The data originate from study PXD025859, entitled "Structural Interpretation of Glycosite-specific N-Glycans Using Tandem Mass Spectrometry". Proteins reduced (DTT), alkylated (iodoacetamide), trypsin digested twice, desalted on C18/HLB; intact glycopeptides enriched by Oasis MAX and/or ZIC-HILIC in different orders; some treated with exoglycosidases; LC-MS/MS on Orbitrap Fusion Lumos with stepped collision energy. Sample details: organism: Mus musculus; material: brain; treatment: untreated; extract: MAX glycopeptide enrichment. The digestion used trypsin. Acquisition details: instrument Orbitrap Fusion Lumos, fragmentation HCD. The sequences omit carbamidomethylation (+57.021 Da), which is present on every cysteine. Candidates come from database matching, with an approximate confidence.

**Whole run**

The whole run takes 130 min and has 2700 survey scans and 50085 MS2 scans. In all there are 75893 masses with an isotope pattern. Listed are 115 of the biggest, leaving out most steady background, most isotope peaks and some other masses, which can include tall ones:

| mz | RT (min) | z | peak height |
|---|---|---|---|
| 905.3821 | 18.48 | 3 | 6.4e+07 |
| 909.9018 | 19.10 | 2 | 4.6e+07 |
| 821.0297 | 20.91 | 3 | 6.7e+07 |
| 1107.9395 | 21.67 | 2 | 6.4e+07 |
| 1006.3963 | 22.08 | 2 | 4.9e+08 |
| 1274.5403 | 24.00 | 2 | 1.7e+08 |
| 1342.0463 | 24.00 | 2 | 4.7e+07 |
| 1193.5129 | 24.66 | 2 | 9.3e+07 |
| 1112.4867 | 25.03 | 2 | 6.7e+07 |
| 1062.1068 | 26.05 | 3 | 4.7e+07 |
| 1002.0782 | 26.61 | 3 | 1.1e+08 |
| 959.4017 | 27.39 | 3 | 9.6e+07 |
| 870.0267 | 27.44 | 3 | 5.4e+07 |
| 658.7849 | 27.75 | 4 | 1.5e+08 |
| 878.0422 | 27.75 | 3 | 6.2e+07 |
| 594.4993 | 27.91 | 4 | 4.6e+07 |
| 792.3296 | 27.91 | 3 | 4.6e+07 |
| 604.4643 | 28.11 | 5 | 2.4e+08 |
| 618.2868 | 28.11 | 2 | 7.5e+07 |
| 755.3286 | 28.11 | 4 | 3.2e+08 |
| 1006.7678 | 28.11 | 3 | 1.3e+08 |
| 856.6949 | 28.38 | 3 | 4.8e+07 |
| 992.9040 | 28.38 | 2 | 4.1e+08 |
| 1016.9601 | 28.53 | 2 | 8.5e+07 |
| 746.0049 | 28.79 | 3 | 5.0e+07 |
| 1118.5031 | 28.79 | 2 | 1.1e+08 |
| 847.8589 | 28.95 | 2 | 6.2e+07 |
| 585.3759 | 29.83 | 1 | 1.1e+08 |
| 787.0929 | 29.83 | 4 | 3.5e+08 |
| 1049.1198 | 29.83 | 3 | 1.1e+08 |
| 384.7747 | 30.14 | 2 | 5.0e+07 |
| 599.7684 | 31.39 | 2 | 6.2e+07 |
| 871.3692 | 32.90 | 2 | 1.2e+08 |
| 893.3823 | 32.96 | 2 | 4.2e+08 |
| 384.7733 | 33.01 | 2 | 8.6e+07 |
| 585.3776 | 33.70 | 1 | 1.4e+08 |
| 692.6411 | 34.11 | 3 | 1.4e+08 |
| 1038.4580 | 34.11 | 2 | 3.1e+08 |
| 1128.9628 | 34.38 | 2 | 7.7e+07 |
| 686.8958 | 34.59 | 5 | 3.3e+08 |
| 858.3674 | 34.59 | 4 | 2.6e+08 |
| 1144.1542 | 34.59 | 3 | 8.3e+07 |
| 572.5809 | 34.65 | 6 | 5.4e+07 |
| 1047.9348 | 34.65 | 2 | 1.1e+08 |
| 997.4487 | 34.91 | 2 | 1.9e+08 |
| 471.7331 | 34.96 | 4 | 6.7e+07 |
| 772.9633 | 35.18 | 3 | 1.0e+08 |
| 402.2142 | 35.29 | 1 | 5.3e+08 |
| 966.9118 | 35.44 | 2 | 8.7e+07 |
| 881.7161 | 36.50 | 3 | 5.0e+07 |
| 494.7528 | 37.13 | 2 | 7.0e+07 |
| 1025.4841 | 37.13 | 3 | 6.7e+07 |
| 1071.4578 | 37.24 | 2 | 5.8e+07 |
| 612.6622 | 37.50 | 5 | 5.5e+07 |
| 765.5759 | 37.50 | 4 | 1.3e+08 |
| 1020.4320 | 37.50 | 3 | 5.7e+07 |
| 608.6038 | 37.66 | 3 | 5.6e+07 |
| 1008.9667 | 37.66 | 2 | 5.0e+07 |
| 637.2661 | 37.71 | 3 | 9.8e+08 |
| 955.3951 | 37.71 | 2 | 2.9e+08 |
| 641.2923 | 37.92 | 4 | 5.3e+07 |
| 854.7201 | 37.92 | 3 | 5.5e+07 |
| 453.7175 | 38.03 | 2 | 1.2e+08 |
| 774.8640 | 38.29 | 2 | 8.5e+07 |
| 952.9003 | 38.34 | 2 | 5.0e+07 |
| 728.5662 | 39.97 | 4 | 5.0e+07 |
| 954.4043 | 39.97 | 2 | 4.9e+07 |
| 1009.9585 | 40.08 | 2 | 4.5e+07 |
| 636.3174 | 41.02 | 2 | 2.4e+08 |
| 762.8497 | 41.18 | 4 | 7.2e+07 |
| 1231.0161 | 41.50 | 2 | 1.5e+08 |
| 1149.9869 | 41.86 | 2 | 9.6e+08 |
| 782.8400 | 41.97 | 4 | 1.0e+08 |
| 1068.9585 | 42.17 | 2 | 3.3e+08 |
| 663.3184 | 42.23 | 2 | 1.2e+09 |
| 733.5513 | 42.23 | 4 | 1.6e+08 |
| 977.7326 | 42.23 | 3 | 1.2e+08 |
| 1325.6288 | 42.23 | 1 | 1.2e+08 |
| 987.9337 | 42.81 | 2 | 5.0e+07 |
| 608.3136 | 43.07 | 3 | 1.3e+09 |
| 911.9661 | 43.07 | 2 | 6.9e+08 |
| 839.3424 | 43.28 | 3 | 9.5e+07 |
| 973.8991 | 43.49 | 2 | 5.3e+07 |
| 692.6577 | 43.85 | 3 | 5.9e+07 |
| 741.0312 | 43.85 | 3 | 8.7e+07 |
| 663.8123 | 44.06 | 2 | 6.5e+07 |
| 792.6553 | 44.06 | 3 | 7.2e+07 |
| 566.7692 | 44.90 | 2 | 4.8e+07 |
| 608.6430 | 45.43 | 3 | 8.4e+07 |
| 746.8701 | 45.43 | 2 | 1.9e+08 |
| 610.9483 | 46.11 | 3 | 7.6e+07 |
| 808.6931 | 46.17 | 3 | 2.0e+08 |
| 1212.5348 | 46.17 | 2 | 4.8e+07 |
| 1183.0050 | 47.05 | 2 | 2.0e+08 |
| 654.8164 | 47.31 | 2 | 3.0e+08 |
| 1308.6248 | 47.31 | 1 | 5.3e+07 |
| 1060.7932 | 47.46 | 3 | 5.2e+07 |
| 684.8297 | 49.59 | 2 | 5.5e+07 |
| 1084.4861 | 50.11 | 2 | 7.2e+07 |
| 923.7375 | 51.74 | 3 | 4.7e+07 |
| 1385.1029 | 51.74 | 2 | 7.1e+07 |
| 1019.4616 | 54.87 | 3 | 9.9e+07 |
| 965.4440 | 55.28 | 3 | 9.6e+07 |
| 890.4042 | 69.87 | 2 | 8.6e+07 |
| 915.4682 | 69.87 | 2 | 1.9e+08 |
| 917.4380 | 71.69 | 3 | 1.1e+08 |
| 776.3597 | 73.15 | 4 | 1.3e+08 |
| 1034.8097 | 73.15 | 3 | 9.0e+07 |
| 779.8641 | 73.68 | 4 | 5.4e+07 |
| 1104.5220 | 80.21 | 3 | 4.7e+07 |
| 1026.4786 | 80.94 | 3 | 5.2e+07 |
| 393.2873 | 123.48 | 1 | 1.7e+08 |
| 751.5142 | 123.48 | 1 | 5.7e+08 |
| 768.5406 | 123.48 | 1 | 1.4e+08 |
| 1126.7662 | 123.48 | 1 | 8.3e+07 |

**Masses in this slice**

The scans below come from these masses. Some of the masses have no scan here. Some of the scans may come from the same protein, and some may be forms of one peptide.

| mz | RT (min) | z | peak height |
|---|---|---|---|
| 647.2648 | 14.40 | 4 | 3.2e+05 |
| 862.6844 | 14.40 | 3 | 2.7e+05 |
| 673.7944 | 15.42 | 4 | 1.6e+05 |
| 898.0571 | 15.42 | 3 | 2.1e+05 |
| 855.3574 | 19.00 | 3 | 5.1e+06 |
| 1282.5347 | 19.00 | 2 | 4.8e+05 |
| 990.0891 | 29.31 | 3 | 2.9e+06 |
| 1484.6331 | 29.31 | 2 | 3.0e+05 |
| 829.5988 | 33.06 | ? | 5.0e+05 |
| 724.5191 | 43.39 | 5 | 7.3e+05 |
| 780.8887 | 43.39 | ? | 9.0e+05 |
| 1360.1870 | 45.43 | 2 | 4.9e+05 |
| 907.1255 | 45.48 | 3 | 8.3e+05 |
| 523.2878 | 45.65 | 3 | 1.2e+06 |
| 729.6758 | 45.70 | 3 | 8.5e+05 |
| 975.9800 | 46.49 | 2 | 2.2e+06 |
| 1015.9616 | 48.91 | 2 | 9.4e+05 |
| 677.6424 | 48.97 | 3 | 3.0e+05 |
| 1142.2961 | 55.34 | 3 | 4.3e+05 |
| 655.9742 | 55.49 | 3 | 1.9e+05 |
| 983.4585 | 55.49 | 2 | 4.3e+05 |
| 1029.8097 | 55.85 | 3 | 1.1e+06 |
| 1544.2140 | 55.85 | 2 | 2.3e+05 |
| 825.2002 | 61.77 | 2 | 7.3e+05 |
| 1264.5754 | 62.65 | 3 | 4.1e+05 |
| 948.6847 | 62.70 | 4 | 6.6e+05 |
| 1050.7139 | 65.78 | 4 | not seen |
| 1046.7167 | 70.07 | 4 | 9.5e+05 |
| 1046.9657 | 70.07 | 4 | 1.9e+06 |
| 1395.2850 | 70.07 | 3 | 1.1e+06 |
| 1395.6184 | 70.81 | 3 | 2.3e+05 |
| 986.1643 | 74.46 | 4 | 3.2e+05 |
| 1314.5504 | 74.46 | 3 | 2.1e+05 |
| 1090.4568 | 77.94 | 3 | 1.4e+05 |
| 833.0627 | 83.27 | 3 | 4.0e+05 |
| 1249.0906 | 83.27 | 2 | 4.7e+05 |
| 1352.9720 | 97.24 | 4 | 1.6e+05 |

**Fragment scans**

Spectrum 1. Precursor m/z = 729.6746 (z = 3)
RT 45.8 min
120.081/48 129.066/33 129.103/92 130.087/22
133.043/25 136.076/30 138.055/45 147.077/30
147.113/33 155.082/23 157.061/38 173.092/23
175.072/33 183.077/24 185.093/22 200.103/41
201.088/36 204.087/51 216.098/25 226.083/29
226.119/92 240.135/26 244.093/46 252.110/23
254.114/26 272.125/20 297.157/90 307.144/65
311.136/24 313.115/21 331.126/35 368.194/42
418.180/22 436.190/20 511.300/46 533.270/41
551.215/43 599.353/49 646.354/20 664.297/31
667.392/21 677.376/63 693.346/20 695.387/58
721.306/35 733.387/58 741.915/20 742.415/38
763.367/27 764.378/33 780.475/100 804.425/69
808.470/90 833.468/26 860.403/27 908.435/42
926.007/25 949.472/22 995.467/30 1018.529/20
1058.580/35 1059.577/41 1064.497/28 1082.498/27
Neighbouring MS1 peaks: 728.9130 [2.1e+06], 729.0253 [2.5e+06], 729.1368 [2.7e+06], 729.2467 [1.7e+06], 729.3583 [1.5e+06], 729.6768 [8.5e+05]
Peptide matches:
* RQSS(+79.97)VTSQSQDVASLSSPSR | 35%
* RQS(+79.97)SVTSQSQDVASLSSPSR | 30%
From: Calcium-transporting ATPase (Atp2b2, S4R1C4), if the peptide is right
Fragment assignments (first sequence):
533.270	y5
646.354	y6
733.387	y7
804.425	y8
1018.529	y10
721.306	b6-H2O

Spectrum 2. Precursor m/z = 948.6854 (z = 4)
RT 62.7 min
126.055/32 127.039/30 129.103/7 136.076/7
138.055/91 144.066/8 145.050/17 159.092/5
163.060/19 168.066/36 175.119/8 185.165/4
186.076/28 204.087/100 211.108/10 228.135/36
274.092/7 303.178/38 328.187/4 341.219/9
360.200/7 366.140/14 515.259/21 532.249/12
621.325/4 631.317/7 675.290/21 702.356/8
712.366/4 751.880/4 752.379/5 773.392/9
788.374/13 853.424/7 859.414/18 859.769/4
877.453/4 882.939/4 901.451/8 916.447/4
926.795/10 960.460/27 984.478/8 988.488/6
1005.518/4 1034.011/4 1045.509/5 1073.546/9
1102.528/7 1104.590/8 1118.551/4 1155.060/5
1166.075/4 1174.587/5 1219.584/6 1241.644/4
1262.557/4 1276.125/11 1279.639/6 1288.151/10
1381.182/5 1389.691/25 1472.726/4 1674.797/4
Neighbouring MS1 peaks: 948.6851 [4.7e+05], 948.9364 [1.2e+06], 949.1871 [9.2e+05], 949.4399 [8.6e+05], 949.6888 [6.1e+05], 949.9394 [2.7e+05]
Peptide matches:
* VQLENQVHGVHFN(+1216.42)ITAICPDGAR | 90%
From: Integrin beta-8 (Itgb8, Q0VBD0)
Fragment assignments:
175.119	y1
303.178	y3
515.259	y5
675.290	y6
788.374	y7
859.414	y8
960.460	y9
1073.546	y10
882.939	y16(2+)
1174.587	y21(2+)
228.135	b2
341.219	b3
712.366	b6
1005.518	b9
1104.590	b10
1241.644	b11
621.325	b11(2+)
751.880	b13(2+)
1166.075	y21-NH3(2+)
211.108	b2-NH3
988.488	b9-NH3
138.055	HexNAc fragment oxonium
144.066	HexNAc fragment oxonium
168.066	HexNAc-2H2O oxonium
186.076	HexNAc-H2O oxonium
204.087	HexNAc oxonium
366.140	HexHexNAc oxonium
926.795	Y1(3+)
1102.528	Y4(3+)
1288.151	Y0(2+)
1389.691	Y1(2+)
752.379	b13(2+) isotope

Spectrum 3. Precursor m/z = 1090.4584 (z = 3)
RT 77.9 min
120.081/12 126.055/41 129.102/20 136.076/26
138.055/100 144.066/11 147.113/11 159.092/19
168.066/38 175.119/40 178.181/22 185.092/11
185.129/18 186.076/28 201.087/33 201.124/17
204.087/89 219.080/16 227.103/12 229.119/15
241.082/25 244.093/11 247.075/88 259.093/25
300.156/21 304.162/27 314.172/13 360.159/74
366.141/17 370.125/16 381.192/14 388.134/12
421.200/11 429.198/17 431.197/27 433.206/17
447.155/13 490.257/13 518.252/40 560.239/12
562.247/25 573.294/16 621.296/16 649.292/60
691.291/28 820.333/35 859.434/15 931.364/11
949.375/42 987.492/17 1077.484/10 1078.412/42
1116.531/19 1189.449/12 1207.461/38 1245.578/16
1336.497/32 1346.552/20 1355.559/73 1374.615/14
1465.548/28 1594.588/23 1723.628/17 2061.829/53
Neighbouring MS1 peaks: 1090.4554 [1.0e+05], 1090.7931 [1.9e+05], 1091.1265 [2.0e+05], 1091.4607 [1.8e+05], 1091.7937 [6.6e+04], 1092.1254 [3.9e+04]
Peptide matches:
* MDLAEPPWHMPLQEEEEEEEEEEEER | 99%
From: Podocalyxin-like protein 2 (Podxl2, Q8CAE9)
Fragment assignments:
175.119	y1
304.162	y2
433.206	y3
562.247	y4
691.291	y5
820.333	y6
949.375	y7
1078.412	y8
1207.461	y9
1336.497	y10
1465.548	y11
1594.588	y12
1723.628	y13
2061.829	y16
1355.559	y21(2+)
247.075	b2
360.159	b3
431.197	b4
560.239	b5
1077.484	b9
931.364	y7-H2O
1189.449	y9-H2O
1346.552	y21-H2O(2+)
219.080	a2
185.129	LA internal
201.087	AE internal
201.124	DL-CO internal
227.103	EP internal
229.119	DL internal
241.082	EE-H2O internal
259.093	EE internal
300.156	DLA internal
314.172	LAE internal
370.125	EEE-H2O internal
381.192	PPW internal
388.134	EEE internal
421.200	PWH internal
429.198	DLAE internal
518.252	PPWH internal
649.292	PPWHM internal
159.092	imm W

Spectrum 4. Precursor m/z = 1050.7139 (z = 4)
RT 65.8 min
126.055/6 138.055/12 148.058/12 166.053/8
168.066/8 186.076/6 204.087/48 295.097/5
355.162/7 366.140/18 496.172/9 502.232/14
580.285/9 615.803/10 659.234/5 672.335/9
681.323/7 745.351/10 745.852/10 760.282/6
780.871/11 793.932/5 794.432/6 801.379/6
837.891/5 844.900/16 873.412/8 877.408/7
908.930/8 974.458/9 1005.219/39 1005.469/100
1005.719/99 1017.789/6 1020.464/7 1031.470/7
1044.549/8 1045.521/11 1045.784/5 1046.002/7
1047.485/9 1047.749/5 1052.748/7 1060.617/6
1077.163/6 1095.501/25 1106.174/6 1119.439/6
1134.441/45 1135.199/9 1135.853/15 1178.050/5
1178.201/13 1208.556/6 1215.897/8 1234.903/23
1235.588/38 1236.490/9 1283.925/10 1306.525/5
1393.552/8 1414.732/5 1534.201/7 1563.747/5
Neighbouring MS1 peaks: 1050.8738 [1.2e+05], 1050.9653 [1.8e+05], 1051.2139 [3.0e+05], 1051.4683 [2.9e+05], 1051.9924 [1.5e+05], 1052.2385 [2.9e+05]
Peptide matches:
* NPHVQQAAQNAAMGAAQGAMNQPQTQYSATPNYTYSNEM(+15.99) | 98%
From: Secretory carrier-associated membrane protein 5 (Scamp5, Q9JKD3)
Fragment assignments:
166.053	y1
295.097	y2
496.172	y4
659.234	y5
760.282	y6
1134.441	y9
1306.525	y11
1393.552	y12
580.285	b11(2+)
615.803	b12(2+)
681.323	b13(2+)
745.351	b15(2+)
780.871	b16(2+)
844.900	b17(2+)
873.412	b18(2+)
908.930	b19(2+)
974.458	b20(2+)
1031.470	b21(2+)
1095.501	b22(2+)
745.852	b15(2+) isotope

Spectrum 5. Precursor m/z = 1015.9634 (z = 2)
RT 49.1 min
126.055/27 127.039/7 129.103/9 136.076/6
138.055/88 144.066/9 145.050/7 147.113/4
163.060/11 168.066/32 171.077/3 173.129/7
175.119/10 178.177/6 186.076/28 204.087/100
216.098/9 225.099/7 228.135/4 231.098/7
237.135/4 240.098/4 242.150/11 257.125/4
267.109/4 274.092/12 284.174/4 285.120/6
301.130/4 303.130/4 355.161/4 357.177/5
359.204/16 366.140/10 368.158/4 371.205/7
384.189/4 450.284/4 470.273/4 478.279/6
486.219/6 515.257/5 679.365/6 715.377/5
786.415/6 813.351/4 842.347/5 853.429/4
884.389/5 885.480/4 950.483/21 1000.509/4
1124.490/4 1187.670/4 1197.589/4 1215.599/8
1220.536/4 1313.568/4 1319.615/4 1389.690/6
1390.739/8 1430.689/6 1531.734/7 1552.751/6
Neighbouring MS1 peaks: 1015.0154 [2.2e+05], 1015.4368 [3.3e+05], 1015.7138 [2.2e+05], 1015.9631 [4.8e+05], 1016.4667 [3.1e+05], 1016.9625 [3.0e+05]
Peptide matches:
* QSSVTSQSQDVASLSS(+79.97)PSR | 85%
* QSSVTSQSQDVASLS(+79.97)SPSR | 10%
From: Calcium-transporting ATPase (Atp2b2, S4R1C4)
Fragment assignments (first sequence):
175.119	y1
359.204	y3
813.351	y7
884.389	y8
1313.568	y12
216.098	b2
303.130	b3
515.257	y5-H3PO4
715.377	y7-H3PO4
786.415	y8-H3PO4
885.480	y9-H3PO4
1000.509	y10-H3PO4
1215.599	y12-H3PO4
1430.689	y14-H3PO4
1531.734	y15-H3PO4
285.120	b3-H2O
384.189	b4-H2O
486.219	b5-NH3

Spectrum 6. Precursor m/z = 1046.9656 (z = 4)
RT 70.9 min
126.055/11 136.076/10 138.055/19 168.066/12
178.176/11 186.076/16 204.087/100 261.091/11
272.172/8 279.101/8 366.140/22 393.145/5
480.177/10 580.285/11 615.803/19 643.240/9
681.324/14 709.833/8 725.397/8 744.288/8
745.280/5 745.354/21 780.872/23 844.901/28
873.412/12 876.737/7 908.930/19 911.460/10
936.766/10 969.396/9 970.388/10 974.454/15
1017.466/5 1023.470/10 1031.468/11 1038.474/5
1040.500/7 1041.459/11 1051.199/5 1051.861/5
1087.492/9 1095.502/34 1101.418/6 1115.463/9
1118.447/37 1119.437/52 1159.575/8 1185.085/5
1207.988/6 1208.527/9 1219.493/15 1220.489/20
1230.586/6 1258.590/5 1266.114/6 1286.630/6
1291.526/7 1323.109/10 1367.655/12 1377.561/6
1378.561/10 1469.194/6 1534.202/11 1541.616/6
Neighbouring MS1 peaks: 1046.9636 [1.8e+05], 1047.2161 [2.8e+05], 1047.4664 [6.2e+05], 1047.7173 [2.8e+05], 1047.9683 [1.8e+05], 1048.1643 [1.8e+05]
Peptide matches:
* NPHVQQAAQNAAMGAAQGAMNQPQTQYSATPNYTYSNEM at M+1 | 25%
* NPHVQQAAQNAAMGAAQGAMNQPQTQ(+0.98)YSATPNYTYSNEM | 25%
* NPHVQQAAQNAAMGAAQGAMNQPQ(+0.98)TQYSATPNYTYSNEM | 15%
* NPHVQQAAQNAAMGAAQGAMNQPQTQYSATPN(+0.98)YTYSNEM | 10%
From: Secretory carrier-associated membrane protein 5 (Scamp5, Q9JKD3), if the peptide is right
Fragment assignments (first sequence):
279.101	y2
393.145	y3
480.177	y4
643.240	y5
744.288	y6
1118.447	y9
1219.493	y10
1377.561	y12
580.285	b11(2+)
615.803	b12(2+)
681.324	b13(2+)
709.833	b14(2+)
745.354	b15(2+)
780.872	b16(2+)
844.901	b17(2+)
873.412	b18(2+)
908.930	b19(2+)
974.454	b20(2+)
1031.468	b21(2+)
1095.502	b22(2+)
1258.590	b25(2+)
261.091	y2-H2O
1101.418	y9-NH3
136.076	imm Y
1220.489	y10 isotope
1378.561	y12 isotope

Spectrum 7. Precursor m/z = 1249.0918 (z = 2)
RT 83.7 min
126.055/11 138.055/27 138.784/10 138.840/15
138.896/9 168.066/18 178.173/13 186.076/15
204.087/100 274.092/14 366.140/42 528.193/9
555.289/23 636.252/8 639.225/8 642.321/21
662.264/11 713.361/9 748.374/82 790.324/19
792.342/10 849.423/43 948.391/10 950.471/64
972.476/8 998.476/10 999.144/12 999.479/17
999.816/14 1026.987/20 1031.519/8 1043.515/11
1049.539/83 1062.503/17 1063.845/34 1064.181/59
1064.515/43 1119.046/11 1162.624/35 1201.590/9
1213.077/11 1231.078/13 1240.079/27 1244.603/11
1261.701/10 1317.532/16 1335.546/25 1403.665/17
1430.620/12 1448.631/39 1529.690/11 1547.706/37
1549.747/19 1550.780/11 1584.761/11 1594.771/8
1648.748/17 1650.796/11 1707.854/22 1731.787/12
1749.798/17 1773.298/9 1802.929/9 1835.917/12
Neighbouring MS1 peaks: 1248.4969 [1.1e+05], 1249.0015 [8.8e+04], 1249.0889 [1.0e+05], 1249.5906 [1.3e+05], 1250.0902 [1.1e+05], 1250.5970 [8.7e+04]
Peptide matches:
* EMLAGCGAGTCQVIVTTPMEMLK | 99%
From: Mitochondrial glutamate carrier 1 (Slc25a22, Q9D6M3)
Fragment assignments:
748.374	y6
849.423	y7
950.471	y8
1049.539	y9
1162.624	y10
1261.701	y11
1707.854	y15
1835.917	y17
998.476	y18(2+)
1026.987	y19(2+)
1062.503	y20(2+)
1119.046	y21(2+)
662.264	b6
790.324	b8
948.391	b10
1335.546	b13
1448.631	b14
1547.706	b15
1648.748	b16
1749.798	b17
1031.519	y9-H2O
1317.532	b13-H2O
1430.620	b14-H2O
1529.690	b15-H2O
1731.787	b17-H2O
1240.079	precursor-H2O(2+)

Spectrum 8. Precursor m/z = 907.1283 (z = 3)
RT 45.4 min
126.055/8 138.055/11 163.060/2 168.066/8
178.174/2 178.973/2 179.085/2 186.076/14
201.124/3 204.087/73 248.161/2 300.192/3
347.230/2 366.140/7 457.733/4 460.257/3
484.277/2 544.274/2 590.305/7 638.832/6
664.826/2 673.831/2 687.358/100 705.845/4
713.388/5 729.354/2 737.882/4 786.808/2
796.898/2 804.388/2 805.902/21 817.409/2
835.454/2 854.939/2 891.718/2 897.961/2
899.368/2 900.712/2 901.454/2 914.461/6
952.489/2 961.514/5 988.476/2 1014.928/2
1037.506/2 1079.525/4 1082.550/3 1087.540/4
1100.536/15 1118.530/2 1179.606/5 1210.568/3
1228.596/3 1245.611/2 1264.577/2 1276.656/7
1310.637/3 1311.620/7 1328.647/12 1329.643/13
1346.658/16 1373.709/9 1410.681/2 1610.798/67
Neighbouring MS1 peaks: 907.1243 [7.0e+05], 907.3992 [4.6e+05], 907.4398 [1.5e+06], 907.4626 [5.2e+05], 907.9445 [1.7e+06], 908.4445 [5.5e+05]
Peptide matches:
* TTVNTTGAAGNVSATPPPPAPPPSGSGTSK | 90%
From: Gamma-aminobutyric acid receptor subunit alpha-4 (Gabra4, Q9D6F4)
Fragment assignments:
914.461	y10
457.733	y10(2+)
1082.550	y12
1179.606	y13
590.305	y13(2+)
1276.656	y14
638.832	y14(2+)
1373.709	y15
687.358	y15(2+)
737.882	y16(2+)
817.409	b9
988.476	b11
1087.540	b12
1245.611	b14
1346.658	b15
1328.647	b15-H2O
1329.643	b15-NH3
901.454	precursor-NH3(3+)
460.257	PPPPA internal
Probable co-eluting peptide: AVAIETQPAQGESDAVAR/2 at m/z 906.96, with b5 484.277, b7 713.388, y8 804.388, y11 1100.536, y12 1228.596

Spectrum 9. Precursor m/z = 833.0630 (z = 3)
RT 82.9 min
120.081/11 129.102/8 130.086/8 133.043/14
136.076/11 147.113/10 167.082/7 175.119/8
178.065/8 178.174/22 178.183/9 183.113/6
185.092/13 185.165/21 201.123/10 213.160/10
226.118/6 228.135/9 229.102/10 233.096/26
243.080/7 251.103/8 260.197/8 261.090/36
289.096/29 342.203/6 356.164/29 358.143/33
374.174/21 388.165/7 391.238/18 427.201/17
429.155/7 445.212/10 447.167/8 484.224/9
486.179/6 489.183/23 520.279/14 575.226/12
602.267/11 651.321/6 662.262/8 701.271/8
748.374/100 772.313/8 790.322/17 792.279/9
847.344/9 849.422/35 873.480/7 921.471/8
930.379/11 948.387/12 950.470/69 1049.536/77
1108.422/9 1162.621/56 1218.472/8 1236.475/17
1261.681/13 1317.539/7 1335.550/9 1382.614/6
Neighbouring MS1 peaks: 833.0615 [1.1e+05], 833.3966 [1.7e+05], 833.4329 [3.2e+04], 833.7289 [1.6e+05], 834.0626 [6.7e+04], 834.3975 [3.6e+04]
The same neutral mass as scan 7, at another charge. Shared peaks include scan 7's b10, b13, y6, y7, y8, y9, y10 and y11.
Peptide matches:
* EMLAGCGAGTCQVIVTTPMEMLK | 99%
From: Mitochondrial glutamate carrier 1 (Slc25a22, Q9D6M3)
Fragment assignments:
147.113	y1
260.197	y2
391.238	y3
520.279	y4
651.321	y5
748.374	y6
849.422	y7
950.470	y8
1049.536	y9
1162.621	y10
1261.681	y11
261.090	b2
374.174	b3
445.212	b4
662.262	b6
790.322	b8
847.344	b9
948.387	b10
1108.422	b11
1236.475	b12
1335.550	b13
129.102	y1-H2O
130.086	y1-NH3
243.080	b2-H2O
356.164	b3-H2O
427.201	b4-H2O
484.224	b5-H2O
701.271	b7-H2O
772.313	b8-H2O
930.379	b10-H2O
1218.472	b12-H2O
1317.539	b13-H2O
233.096	a2
183.113	VT-H2O internal
185.165	VI-CO internal
201.123	VT internal
213.160	VI internal
228.135	QV internal
229.102	PM internal
289.096	CQ internal
358.143	PME internal
388.165	CQV internal
447.167	GTCQ internal
489.183	PMEM internal
602.267	PMEML internal
133.043	imm C(cam)

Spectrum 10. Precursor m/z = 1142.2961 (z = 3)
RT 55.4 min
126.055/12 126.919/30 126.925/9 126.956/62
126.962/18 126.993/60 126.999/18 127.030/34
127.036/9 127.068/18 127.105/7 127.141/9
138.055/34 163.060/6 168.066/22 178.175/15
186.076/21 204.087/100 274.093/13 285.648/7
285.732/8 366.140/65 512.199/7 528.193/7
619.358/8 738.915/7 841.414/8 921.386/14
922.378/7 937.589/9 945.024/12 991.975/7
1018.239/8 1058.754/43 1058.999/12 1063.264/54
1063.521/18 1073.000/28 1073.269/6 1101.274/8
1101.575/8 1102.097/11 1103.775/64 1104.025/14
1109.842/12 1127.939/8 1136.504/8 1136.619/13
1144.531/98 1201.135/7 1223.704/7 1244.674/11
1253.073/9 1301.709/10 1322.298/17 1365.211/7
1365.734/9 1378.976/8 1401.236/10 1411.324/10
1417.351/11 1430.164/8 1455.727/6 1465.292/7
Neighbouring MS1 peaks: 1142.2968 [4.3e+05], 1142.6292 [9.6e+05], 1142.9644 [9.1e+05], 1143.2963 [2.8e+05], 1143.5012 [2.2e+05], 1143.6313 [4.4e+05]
Peptide matches:
* KILAAQAQLSAQGGAQPSVEAPAPPRPTATQLTR | 60%
From: Mitochondrial glutamate carrier 1 (Slc25a22, Q9D6M3), if the peptide is right
Fragment assignments:
619.358	y11(2+)
738.915	y14(2+)
945.024	y18(2+)
1101.575	y22(2+)
1201.135	y24(2+)
1365.211	y27(2+)
937.589	b9
1223.704	b12
1136.619	precursor-NH3(3+)

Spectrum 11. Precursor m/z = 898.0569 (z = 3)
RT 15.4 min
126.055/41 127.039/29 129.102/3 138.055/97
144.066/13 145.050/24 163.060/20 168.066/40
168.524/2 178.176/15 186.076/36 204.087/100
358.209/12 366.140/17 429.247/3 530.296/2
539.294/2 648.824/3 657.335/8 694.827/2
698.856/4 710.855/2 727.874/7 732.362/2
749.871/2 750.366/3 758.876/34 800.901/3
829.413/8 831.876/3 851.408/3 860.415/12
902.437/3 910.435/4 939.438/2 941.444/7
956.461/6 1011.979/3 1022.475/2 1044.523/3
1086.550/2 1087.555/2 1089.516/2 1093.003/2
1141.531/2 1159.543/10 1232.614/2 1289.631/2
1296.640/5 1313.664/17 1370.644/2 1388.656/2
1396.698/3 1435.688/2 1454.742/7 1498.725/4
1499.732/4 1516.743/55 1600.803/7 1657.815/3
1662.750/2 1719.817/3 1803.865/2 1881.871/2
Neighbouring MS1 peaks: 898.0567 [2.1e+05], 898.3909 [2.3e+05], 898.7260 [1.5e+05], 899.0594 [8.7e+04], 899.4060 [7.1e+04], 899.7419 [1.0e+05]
Peptide matches:
* KSVSHN(+1378.48)MTAPNK | 90%
From: Gamma-aminobutyric acid receptor subunit alpha-4 (Gabra4, Q9D6F4)
Fragment assignments:
358.209	y3
429.247	y4
530.296	y5
539.294	b5
956.461	b9
129.102	y1-H2O
939.438	b9-NH3
138.055	HexNAc fragment oxonium
144.066	HexNAc fragment oxonium
168.066	HexNAc-2H2O oxonium
186.076	HexNAc-H2O oxonium
204.087	HexNAc oxonium
366.140	HexHexNAc oxonium
657.335	Y0(2+)
758.876	Y1(2+)
860.415	Y2(2+)
941.444	Y3(2+)
1022.475	Y4(2+)
1313.664	Y0
1516.743	Y1
1719.817	Y2
1881.871	Y3

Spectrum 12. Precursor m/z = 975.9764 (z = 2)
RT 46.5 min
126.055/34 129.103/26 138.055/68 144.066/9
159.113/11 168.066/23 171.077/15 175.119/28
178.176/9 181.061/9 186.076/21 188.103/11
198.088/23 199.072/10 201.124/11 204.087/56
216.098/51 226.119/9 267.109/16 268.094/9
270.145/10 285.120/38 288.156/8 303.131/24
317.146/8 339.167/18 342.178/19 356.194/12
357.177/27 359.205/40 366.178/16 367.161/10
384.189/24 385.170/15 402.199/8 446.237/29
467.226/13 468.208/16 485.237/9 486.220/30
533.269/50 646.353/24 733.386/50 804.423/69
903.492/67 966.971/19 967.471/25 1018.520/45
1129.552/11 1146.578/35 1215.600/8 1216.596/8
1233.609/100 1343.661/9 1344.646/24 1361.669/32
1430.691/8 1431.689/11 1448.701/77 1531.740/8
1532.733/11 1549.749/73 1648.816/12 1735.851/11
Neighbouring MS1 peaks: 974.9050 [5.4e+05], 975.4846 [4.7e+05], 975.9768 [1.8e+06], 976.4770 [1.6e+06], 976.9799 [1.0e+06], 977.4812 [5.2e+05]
Compared with scan 5, this peptide measures about 79.97 Da lighter. Recurring here: that scan's b2, b3, y1 and y3. Moved by the same mass: that scan's y7 to 733.386, y8 to 804.423, y12 to 1233.609.
Peptide matches:
* QSSVTSQSQDVASLSSPSR | 99%
From: Calcium-transporting ATPase (Atp2b2, S4R1C4)
Fragment assignments:
175.119	y1
359.205	y3
446.237	y4
533.269	y5
646.353	y6
733.386	y7
804.423	y8
903.492	y9
1018.520	y10
1146.578	y11
1233.609	y12
1361.669	y13
1448.701	y14
1549.749	y15
1648.816	y16
1735.851	y17
216.098	b2
303.131	b3
402.199	b4
342.178	y3-NH3
1129.552	y11-NH3
1215.600	y12-H2O
1343.661	y13-H2O
1344.646	y13-NH3
1430.691	y14-H2O
1531.740	y15-H2O
1532.733	y15-NH3
198.088	b2-H2O
199.072	b2-NH3
285.120	b3-H2O
384.189	b4-H2O
385.170	b4-NH3
485.237	b5-H2O
486.220	b5-NH3
188.103	a2
966.971	precursor-H2O(2+)
201.124	VT internal
270.145	SVT-H2O internal
288.156	SVT internal
317.146	TSQ internal
967.471	precursor-H2O(2+) isotope
1216.596	y12-H2O isotope
1431.689	y14-H2O isotope

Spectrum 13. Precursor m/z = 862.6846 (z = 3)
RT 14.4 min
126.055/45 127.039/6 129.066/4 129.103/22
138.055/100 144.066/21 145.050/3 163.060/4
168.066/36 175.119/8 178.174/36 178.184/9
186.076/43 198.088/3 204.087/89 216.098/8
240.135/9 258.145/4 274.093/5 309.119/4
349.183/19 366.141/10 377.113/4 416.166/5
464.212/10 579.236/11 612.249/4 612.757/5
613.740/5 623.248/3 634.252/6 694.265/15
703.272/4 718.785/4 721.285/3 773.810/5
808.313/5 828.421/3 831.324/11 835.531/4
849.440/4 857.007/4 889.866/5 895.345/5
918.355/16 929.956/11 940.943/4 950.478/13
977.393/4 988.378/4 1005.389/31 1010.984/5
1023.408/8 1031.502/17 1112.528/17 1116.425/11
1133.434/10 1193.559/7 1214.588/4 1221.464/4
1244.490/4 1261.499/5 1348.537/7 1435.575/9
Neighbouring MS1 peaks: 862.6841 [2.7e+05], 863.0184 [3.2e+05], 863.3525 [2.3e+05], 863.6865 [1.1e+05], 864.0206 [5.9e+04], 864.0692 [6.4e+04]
Peptide matches:
* KECSESSSQQSSQQSSHDDDSSR | 99%
From: Isoform 4 of Protein Aster-B (Gramd1b, Q80TI0-4) (or a close relative)
Fragment assignments:
175.119	y1
349.183	y3
464.212	y4
579.236	y5
694.265	y6
831.324	y7
416.166	y7(2+)
918.355	y8
1005.389	y9
1133.434	y10
1261.499	y11
1348.537	y12
1435.575	y13
889.866	y16(2+)
258.145	b2
634.252	b5
721.285	b6
808.313	b7
895.345	b8
1023.408	b9
1116.425	y10-NH3
1244.490	y11-NH3
773.810	y14-NH3(2+)
240.135	b2-H2O
309.119	b5-NH3(2+)
703.272	b6-H2O
1221.464	b11-NH3
718.785	b13-NH3(2+)
857.007	precursor-NH3(3+)
377.113	ECS internal

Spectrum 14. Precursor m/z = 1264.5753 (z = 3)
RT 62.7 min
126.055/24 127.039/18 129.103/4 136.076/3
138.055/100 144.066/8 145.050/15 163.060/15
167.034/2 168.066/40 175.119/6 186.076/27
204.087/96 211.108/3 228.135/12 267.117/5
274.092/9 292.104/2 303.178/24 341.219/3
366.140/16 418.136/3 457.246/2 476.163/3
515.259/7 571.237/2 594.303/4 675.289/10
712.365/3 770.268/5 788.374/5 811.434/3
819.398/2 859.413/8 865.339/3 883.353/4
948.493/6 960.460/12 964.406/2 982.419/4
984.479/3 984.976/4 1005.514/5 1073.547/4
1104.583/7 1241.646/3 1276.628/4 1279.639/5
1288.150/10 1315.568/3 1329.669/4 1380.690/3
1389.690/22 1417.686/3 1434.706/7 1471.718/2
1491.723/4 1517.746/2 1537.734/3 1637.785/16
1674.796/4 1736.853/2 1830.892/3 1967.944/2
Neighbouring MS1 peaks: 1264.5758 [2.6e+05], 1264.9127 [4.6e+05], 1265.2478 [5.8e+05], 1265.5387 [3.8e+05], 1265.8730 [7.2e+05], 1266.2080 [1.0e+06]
Peptide matches:
* VQLENQVHGVHFNITAICPDGAR, glycosylated (about 1216 Da of glycan, composition uncertain) | 90%
From: Integrin beta-8 (Itgb8, Q0VBD0)
Fragment assignments:
175.119	y1
303.178	y3
515.259	y5
675.289	y6
788.374	y7
859.413	y8
960.460	y9
1073.547	y10
594.303	y11(2+)
1471.718	y13
228.135	b2
341.219	b3
712.365	b6
811.434	b7
948.493	b8
1005.514	b9
1104.583	b10
1241.646	b11
211.108	b2-NH3
138.055	HexNAc fragment oxonium
144.066	HexNAc fragment oxonium
168.066	HexNAc-2H2O oxonium
186.076	HexNAc-H2O oxonium
204.087	HexNAc oxonium
366.140	HexHexNAc oxonium
1288.150	Y0(2+)
1389.690	Y1(2+)

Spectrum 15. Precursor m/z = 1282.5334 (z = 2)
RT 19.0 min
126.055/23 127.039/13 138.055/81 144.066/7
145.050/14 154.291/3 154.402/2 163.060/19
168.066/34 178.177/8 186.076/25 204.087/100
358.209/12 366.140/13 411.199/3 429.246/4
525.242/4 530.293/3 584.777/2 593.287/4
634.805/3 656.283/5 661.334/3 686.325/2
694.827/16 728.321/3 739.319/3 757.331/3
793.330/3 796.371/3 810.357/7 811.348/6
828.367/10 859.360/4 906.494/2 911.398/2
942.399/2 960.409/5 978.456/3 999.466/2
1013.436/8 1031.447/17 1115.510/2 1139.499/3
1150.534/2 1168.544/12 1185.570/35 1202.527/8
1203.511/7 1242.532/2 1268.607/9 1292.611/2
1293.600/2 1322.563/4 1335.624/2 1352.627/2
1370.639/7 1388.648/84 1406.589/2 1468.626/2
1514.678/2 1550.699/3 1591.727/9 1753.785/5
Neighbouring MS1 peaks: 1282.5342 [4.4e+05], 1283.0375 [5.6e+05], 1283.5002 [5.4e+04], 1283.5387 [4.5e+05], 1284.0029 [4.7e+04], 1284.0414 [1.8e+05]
Peptide matches:
* SVSHN(+1378.48)MTAPNK | 90%
From: Gamma-aminobutyric acid receptor subunit alpha-4 (Gabra4, Q9D6F4)
Fragment assignments:
358.209	y3
429.246	y4
530.293	y5
661.334	y6
999.466	y9
411.199	b4
525.242	b5
656.283	b6
757.331	b7
828.367	b8
739.319	b7-H2O
810.357	b8-H2O
811.348	b8-NH3
138.055	HexNAc fragment oxonium
144.066	HexNAc fragment oxonium
168.066	HexNAc-2H2O oxonium
186.076	HexNAc-H2O oxonium
204.087	HexNAc oxonium
366.140	HexHexNAc oxonium
593.287	Y0(2+)
694.827	Y1(2+)
796.371	Y2(2+)
1185.570	Y0
1388.648	Y1
1591.727	Y2
1753.785	Y3

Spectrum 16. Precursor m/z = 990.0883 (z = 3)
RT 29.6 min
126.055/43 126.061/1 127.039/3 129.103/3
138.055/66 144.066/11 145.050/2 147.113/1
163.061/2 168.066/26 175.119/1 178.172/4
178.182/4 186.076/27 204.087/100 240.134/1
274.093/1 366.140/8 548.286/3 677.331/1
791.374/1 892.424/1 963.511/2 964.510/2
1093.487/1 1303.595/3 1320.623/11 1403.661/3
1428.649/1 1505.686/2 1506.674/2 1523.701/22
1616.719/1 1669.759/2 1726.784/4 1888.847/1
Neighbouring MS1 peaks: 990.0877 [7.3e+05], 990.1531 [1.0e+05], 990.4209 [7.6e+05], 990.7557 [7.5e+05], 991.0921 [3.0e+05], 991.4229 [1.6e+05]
Peptide matches:
* INNSTNEGMNVK and an N-glycan of composition HexNAc5Hex3Fuc1 (+1647.613 Da), position not fixed by the fragments | 90%
From: Glutamate receptor ionotropic, NMDA 2A (Grin2a, P35436)
Fragment assignments:
147.113	y1
548.286	y5
677.331	y6
791.374	y7
892.424	y8
1093.487	y10
129.103	y1-H2O
138.055	HexNAc fragment oxonium
144.066	HexNAc fragment oxonium
168.066	HexNAc-2H2O oxonium
186.076	HexNAc-H2O oxonium
204.087	HexNAc oxonium
366.140	HexHexNAc oxonium
1320.623	Y0
1523.701	Y1
1669.759	Y1+Fuc
1726.784	Y2
1888.847	Y3

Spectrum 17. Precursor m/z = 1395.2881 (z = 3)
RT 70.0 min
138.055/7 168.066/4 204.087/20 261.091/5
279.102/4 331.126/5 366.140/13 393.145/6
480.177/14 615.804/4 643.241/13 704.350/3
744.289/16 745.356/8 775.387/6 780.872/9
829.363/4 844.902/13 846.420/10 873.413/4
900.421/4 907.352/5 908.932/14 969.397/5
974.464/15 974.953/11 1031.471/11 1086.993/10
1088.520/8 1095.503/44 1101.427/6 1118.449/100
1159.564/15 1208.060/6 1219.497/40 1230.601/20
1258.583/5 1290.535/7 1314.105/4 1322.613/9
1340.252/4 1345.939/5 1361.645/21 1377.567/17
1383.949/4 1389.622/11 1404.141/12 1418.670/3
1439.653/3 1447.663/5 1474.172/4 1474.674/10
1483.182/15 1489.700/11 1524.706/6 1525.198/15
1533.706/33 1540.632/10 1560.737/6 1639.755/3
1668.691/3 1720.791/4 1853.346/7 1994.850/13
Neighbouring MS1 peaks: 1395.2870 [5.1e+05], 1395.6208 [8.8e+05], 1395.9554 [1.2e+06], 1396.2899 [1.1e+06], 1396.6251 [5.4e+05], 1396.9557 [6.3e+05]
Relative to scan 4, the neutral mass is about 15.98 Da lighter. Shared peaks include that scan's b12(2+), b15(2+), b16(2+), b17(2+), b18(2+), b19(2+), b21(2+) and b22(2+). Shifted by that mass: scan 4's y4 to 480.177, y5 to 643.241, y6 to 744.289, y9 to 1118.449, y11 to 1290.535.
Peptide matches:
* NPHVQQAAQNAAMGAAQGAMNQPQTQYSATPNYTYSNEM | 99%
From: Secretory carrier-associated membrane protein 5 (Scamp5, Q9JKD3)
Fragment assignments:
279.102	y2
393.145	y3
480.177	y4
643.241	y5
744.289	y6
907.352	y7
1118.449	y9
1219.497	y10
1290.535	y11
1377.567	y12
1540.632	y13
1668.691	y14
1994.850	y17
704.350	b6
775.387	b7
846.420	b8
1088.520	b10
1159.564	b11
1230.601	b12
615.804	b12(2+)
1361.645	b13
1418.670	b14
1489.700	b15
745.356	b15(2+)
1560.737	b16
780.872	b16(2+)
844.902	b17(2+)
873.413	b18(2+)
908.932	b19(2+)
1031.471	b21(2+)
1095.503	b22(2+)
1208.060	b24(2+)
1258.583	b25(2+)
1322.613	b26(2+)
1404.141	b27(2+)
1447.663	b28(2+)
1483.182	b29(2+)
1533.706	b30(2+)
1720.791	b33(2+)
261.091	y2-H2O
1101.427	y9-NH3
900.421	b19-NH3(2+)
1086.993	b22-NH3(2+)
1314.105	b26-NH3(2+)
1474.172	b29-H2O(2+)
1474.674	b29-NH3(2+)
1524.706	b30-H2O(2+)
1525.198	b30-NH3(2+)
1389.622	precursor-NH3(3+)
331.126	SNE internal

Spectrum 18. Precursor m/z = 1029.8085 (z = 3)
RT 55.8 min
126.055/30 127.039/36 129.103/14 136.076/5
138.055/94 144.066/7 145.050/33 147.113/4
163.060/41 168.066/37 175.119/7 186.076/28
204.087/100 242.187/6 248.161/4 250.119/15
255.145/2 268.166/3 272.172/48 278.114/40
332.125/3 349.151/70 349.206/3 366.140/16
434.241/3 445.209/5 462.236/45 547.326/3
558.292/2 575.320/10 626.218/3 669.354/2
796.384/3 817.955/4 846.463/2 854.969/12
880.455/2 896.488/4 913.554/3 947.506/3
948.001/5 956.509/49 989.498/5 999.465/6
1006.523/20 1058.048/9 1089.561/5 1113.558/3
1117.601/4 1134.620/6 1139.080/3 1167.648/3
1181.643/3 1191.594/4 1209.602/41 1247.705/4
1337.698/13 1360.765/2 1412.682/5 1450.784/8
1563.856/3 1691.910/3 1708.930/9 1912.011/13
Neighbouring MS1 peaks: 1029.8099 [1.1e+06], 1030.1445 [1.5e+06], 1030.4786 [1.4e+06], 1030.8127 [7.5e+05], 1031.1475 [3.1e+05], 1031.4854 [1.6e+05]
Peptide matches:
* NYAIIKPIGFN(+1378.48)ETTK | 90%
From: Integrin beta-8 (Itgb8, Q0VBD0)
Fragment assignments:
147.113	y1
248.161	y2
349.206	y3
796.384	y7
1006.523	y9
1134.620	y10
1247.705	y11
278.114	b2
349.151	b3
462.236	b4
575.320	b5
913.554	b8
129.103	y1-H2O
989.498	y9-NH3
1117.601	y10-NH3
332.125	b3-NH3
445.209	b4-NH3
558.292	b5-NH3
250.119	a2
434.241	a4
547.326	a5
138.055	HexNAc fragment oxonium
144.066	HexNAc fragment oxonium
168.066	HexNAc-2H2O oxonium
186.076	HexNAc-H2O oxonium
204.087	HexNAc oxonium
366.140	HexHexNAc oxonium
854.969	Y0(2+)
956.509	Y1(2+)
1058.048	Y2(2+)
1139.080	Y3(2+)
1708.930	Y0
1912.011	Y1
242.187	IK internal
268.166	PIG internal
136.076	imm Y

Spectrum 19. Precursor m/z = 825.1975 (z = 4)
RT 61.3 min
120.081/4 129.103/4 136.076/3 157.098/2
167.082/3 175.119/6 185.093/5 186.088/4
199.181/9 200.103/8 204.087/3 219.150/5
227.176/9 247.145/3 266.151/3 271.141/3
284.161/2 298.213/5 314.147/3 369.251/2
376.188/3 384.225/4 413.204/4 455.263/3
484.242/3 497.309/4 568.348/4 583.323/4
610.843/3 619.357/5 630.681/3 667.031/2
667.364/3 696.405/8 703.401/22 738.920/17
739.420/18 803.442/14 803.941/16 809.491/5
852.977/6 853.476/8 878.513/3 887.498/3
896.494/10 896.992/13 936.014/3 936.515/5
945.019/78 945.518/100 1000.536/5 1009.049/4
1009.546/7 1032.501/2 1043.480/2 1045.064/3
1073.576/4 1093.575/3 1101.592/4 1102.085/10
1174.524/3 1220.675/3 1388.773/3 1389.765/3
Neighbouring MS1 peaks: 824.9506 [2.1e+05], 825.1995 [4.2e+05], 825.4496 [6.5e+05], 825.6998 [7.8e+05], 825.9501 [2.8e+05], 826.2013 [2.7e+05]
Peptide matches:
* ILAAQAQLSAQGGAQ(+0.98)PSVEAPAPPRPTATQLTR | 80%
* ILAAQAQLSAQ(+0.98)GGAQPSVEAPAPPRPTATQLTR | 10%
* ILAAQAQLSAQGGAQPSVEAPAPPRPTATQLTR at M+1 | 5%
From: Mitochondrial glutamate carrier 1 (Slc25a22, Q9D6M3)
Fragment assignments (first sequence):
175.119	y1
887.498	y8
619.357	y11(2+)
703.401	y13(2+)
738.920	y14(2+)
803.442	y15(2+)
852.977	y16(2+)
896.494	y17(2+)
945.019	y18(2+)
1009.546	y19(2+)
1045.064	y20(2+)
1073.576	y21(2+)
1102.085	y22(2+)
227.176	b2
298.213	b3
369.251	b4
497.309	b5
568.348	b6
696.405	b7
809.491	b8
1220.675	y11-NH3
610.843	y11-NH3(2+)
1388.773	y13-NH3
936.014	y18-H2O(2+)
1000.536	y19-H2O(2+)
1093.575	y22-NH3(2+)
878.513	b9-H2O
199.181	a2
157.098	PS-CO internal
167.082	PS-H2O internal
185.093	PS internal
186.088	QG internal
200.103	AQ internal
266.151	PAP internal
271.141	AAQ internal
284.161	PSV internal
314.147	AQGG internal
384.225	LAAQ internal
413.204	Q(+0.98)PSV internal
484.242	PSVEA internal
739.420	y14(2+) isotope
803.941	y15(2+) isotope
853.476	y16(2+) isotope
896.992	y17(2+) isotope
936.515	y18-H2O(2+) isotope
945.518	y18(2+) isotope
1389.765	y13-NH3 isotope

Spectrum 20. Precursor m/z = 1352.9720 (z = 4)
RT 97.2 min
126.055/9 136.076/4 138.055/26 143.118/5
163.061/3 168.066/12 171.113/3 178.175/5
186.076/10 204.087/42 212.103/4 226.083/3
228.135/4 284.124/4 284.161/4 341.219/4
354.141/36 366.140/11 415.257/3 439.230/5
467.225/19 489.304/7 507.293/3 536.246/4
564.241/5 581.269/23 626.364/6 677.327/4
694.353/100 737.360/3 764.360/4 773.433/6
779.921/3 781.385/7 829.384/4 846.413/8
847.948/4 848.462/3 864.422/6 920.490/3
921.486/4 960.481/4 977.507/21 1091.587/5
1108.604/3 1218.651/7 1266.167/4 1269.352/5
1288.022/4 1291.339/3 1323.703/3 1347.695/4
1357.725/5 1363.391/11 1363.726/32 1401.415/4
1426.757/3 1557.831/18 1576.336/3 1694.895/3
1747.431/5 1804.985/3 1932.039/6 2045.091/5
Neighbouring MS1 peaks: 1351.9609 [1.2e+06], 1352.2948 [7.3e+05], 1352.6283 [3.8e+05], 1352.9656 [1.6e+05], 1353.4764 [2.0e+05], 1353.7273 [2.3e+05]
Peptide matches: unidentified

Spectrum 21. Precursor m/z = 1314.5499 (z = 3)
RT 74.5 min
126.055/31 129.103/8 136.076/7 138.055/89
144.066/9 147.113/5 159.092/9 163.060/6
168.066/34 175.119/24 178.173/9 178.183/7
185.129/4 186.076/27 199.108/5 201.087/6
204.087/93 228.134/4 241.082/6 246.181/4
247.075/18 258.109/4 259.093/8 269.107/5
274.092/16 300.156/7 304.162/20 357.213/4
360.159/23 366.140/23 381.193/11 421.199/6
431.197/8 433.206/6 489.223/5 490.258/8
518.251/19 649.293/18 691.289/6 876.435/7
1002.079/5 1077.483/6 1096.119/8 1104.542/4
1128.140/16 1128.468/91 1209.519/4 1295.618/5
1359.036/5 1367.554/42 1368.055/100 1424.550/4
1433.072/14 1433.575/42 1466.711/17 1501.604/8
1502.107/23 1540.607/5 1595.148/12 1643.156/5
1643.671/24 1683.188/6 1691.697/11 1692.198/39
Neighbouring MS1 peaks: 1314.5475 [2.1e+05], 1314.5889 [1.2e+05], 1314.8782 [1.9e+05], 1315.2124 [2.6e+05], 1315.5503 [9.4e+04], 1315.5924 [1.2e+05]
Compared with scan 3, the neutral mass is about 672.27 Da heavier. Shared peaks include that scan's b2, b3, b4, b9, y1, y2, y3 and y5. Moved by the same mass, divided by the ion's charge: scan 3's y21(2+) to 1691.697 (y26(2+) here).
Peptide matches:
* MDLAEPPWHMPLQEEEEEEEEEEEEREEEER | 90%
From: Podocalyxin-like protein 2 (Podxl2, Q8CAE9)
Fragment assignments:
175.119	y1
304.162	y2
433.206	y3
691.289	y5
1367.554	y21(2+)
1433.072	y22(2+)
1501.604	y23(2+)
1643.156	y25(2+)
1691.697	y26(2+)
247.075	b2
360.159	b3
431.197	b4
1077.483	b9
1359.036	y21-NH3(2+)
1424.550	y22-NH3(2+)
1683.188	y26-NH3(2+)
159.092	imm W
1368.055	y21(2+) isotope
1433.575	y22(2+) isotope
1502.107	y23(2+) isotope
1692.198	y26(2+) isotope

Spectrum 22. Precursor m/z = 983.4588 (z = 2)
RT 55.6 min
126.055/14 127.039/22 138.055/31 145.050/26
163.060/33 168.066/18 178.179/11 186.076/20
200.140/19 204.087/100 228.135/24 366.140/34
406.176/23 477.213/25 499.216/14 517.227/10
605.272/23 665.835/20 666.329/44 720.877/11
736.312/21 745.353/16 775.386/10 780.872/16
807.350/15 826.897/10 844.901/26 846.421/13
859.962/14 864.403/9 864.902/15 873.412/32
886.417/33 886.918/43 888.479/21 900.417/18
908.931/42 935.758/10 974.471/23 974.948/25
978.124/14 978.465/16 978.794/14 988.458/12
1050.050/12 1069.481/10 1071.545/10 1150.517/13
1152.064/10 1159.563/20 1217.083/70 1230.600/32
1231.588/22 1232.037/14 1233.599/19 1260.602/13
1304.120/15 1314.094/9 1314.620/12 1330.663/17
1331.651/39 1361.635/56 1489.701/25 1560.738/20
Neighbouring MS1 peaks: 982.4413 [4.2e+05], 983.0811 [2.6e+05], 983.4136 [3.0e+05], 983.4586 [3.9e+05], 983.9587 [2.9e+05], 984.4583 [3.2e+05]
Compared with scan 17, this peptide measures about 2217.94 Da lighter. Shared peaks include scan 17's b13, b15, b15(2+), b16, b16(2+), b17(2+), b18(2+) and b19(2+).
Peptide matches:
* NPHVQQAAQNAAMGAAQGAM | 99%
From: Secretory carrier-associated membrane protein 5 (Scamp5, Q9JKD3)
Fragment assignments:
406.176	y4
477.213	y5
605.272	y7
736.312	y8
807.350	y9
775.386	b7
846.421	b8
1159.563	b11
1230.600	b12
1361.635	b13
1489.701	b15
745.353	b15(2+)
1560.738	b16
780.872	b16(2+)
844.901	b17(2+)
873.412	b18(2+)
908.931	b19(2+)
864.403	b18-H2O(2+)
864.902	b18-NH3(2+)
900.417	b19-NH3(2+)
974.948	precursor-NH3(2+)

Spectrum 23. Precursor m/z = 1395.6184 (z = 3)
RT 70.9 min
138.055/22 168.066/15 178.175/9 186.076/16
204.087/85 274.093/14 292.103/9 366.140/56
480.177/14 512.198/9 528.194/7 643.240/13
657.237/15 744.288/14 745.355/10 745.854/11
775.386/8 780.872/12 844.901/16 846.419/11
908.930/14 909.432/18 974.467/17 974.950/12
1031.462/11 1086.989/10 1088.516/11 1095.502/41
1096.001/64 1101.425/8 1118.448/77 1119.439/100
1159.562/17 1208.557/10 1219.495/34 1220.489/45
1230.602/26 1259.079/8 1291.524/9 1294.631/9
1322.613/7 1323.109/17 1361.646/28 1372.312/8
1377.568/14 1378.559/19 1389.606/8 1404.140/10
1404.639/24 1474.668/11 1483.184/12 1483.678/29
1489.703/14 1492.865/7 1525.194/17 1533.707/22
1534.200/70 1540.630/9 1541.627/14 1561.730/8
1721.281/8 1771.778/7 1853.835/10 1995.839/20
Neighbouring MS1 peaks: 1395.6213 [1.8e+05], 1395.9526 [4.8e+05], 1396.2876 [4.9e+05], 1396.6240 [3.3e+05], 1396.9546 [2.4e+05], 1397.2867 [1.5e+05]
Against scan 17, the neutral mass is about 0.99 Da heavier. Shared peaks include scan 17's b22(2+), y4, y5, y6, y9, y10, y12 and y13. Moved by the same mass, divided by the ion's charge: that scan's b24(2+) to 1208.557, b25(2+) to 1259.079, b26(2+) to 1323.109, b27(2+) to 1404.639, b29(2+) to 1483.678.
Peptide matches:
* NPHVQQAAQNAAMGAAQGAMNQPQ(+0.98)TQYSATPNYTYSNEM | 55%
* NPHVQQAAQNAAMGAAQGAMN(+0.98)QPQTQYSATPNYTYSNEM | 15%
* NPHVQQAAQNAAMGAAQGAMNQ(+0.98)PQTQYSATPNYTYSNEM | 10%
* NPHVQQAAQNAAMGAAQGAMNQPQTQ(+0.98)YSATPNYTYSNEM | 5%
From: Secretory carrier-associated membrane protein 5 (Scamp5, Q9JKD3)
Fragment assignments (first sequence):
480.177	y4
643.240	y5
744.288	y6
1118.448	y9
1219.495	y10
1377.568	y12
1540.630	y13
1995.839	y17
775.386	b7
846.419	b8
1088.516	b10
1159.562	b11
1230.602	b12
1361.646	b13
1489.703	b15
745.355	b15(2+)
780.872	b16(2+)
844.901	b17(2+)
908.930	b19(2+)
1031.462	b21(2+)
1095.502	b22(2+)
1208.557	b24(2+)
1259.079	b25(2+)
1323.109	b26(2+)
1404.639	b27(2+)
1483.678	b29(2+)
1534.200	b30(2+)
1721.281	b33(2+)
1771.778	b34(2+)
1101.425	y9-NH3
1086.989	b22-NH3(2+)
1474.668	b29-H2O(2+)
1525.194	b30-H2O(2+)
1389.606	precursor-H2O(3+)
745.854	b15(2+) isotope
909.432	b19(2+) isotope
1096.001	b22(2+) isotope
1220.489	y10 isotope
1378.559	y12 isotope
1541.627	y13 isotope

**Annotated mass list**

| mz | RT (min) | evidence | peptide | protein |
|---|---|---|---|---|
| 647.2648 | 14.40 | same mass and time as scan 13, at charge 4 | KECSESSSQQSSQQSSHDDDSSR | Gramd1b (or a close relative) |
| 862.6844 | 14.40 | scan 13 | KECSESSSQQSSQQSSHDDDSSR | Gramd1b (or a close relative) |
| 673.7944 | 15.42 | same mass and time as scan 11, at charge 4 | KSVSHN(+1378.48)MTAPNK | Gabra4 |
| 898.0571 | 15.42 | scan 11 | KSVSHN(+1378.48)MTAPNK | Gabra4 |
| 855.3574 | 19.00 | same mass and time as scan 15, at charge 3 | SVSHN(+1378.48)MTAPNK | Gabra4 |
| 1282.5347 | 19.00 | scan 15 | SVSHN(+1378.48)MTAPNK | Gabra4 |
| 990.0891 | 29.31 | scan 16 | INNSTNEGMNVK + an N-glycan of composition HexNAc5Hex3Fuc1 (+1647.613 Da) (site open) | Grin2a |
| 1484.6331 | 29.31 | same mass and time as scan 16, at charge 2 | INNSTNEGMNVK with an N-glycan of composition HexNAc5Hex3Fuc1 (+1647.613 Da) (unlocalised) | Grin2a |
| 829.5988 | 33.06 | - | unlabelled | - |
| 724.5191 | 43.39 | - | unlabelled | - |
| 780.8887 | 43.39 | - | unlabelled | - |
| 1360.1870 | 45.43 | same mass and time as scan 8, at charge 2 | TTVNTTGAAGNVSATPPPPAPPPSGSGTSK | Gabra4 |
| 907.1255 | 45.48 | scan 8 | TTVNTTGAAGNVSATPPPPAPPPSGSGTSK | Gabra4 |
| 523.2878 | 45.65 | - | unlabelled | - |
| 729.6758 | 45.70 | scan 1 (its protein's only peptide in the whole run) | RQSS(+79.97)VTSQSQDVASLSSPSR (only a guess) | Atp2b2, if the peptide is right (rests on one peptide) |
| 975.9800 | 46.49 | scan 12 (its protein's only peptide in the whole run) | QSSVTSQSQDVASLSSPSR | Atp2b2 (rests on one peptide) |
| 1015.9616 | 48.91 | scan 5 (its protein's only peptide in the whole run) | QSSVTSQSQDVASLSS(+79.97)PSR (site uncertain) | Atp2b2 (rests on one peptide) |
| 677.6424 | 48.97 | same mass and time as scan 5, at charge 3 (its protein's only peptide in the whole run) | QSSVTSQSQDVASLSS(+79.97)PSR (site uncertain) | Atp2b2 (rests on one peptide) |
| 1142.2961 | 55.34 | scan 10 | KILAAQAQLSAQGGAQPSVEAPAPPRPTATQLTR (uncertain) | Slc25a22, if the peptide is right |
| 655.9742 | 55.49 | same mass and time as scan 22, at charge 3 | NPHVQQAAQNAAMGAAQGAM | Scamp5 |
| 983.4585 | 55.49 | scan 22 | NPHVQQAAQNAAMGAAQGAM | Scamp5 |
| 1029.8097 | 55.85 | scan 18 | NYAIIKPIGFN(+1378.48)ETTK | Itgb8 |
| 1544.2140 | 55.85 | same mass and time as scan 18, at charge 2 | NYAIIKPIGFN(+1378.48)ETTK | Itgb8 |
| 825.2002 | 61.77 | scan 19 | ILAAQAQLSAQGGAQ(+0.98)PSVEAPAPPRPTATQLTR (modification uncertain) | Slc25a22 |
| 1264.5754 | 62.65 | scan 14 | VQLENQVHGVHFNITAICPDGAR carrying about 1216 Da of N-glycan of unsettled composition | Itgb8 |
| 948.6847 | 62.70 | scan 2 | VQLENQVHGVHFN(+1216.42)ITAICPDGAR | Itgb8 |
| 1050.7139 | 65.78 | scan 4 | NPHVQQAAQNAAMGAAQGAMNQPQTQYSATPNYTYSNEM(+15.99) | Scamp5 |
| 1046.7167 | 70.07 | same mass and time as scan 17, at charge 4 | NPHVQQAAQNAAMGAAQGAMNQPQTQYSATPNYTYSNEM | Scamp5 |
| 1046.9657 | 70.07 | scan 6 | NPHVQQAAQNAAMGAAQGAMNQPQTQYSATPNYTYSNEM at M+1 (only a guess) | Scamp5, if the peptide is right |
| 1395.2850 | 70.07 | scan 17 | NPHVQQAAQNAAMGAAQGAMNQPQTQYSATPNYTYSNEM | Scamp5 |
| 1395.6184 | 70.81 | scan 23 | NPHVQQAAQNAAMGAAQGAMNQPQ(+0.98)TQYSATPNYTYSNEM (site uncertain) | Scamp5 |
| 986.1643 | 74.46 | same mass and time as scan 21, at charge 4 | MDLAEPPWHMPLQEEEEEEEEEEEEREEEER | Podxl2 |
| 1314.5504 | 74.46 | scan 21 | MDLAEPPWHMPLQEEEEEEEEEEEEREEEER | Podxl2 |
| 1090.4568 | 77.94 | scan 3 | MDLAEPPWHMPLQEEEEEEEEEEEER | Podxl2 |
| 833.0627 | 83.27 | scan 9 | EMLAGCGAGTCQVIVTTPMEMLK | Slc25a22 |
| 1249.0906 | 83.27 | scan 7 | EMLAGCGAGTCQVIVTTPMEMLK | Slc25a22 |
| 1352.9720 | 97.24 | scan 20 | unlabelled | - |

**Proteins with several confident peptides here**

- Scans 2, 14 and 18: 2 peptides of Integrin beta-8 (Itgb8, Q0VBD0). These scans cover residues 390-412 and 446-460 of its 767 residues.
- Scans 3 and 21: 2 peptides of Podocalyxin-like protein 2 (Podxl2, Q8CAE9). These scans cover residues 144-174 of its 603 residues.
- Scans 4, 17, 22 and 23: 2 peptides of Secretory carrier-associated membrane protein 5 (Scamp5, Q9JKD3). These scans cover residues 197-235 of its 235 residues. Scan 6 may belong here too.
- Scans 7, 9 and 19: 2 peptides of Mitochondrial glutamate carrier 1 (Slc25a22, Q9D6M3). These scans cover residues 106-128 and 143-175 of its 323 residues. Scan 10 may belong here too.
- Scans 8, 11 and 15: 3 peptides of Gamma-aminobutyric acid receptor subunit alpha-4 (Gabra4, Q9D6F4). These scans cover residues 139-150 and 486-515 of its 552 residues.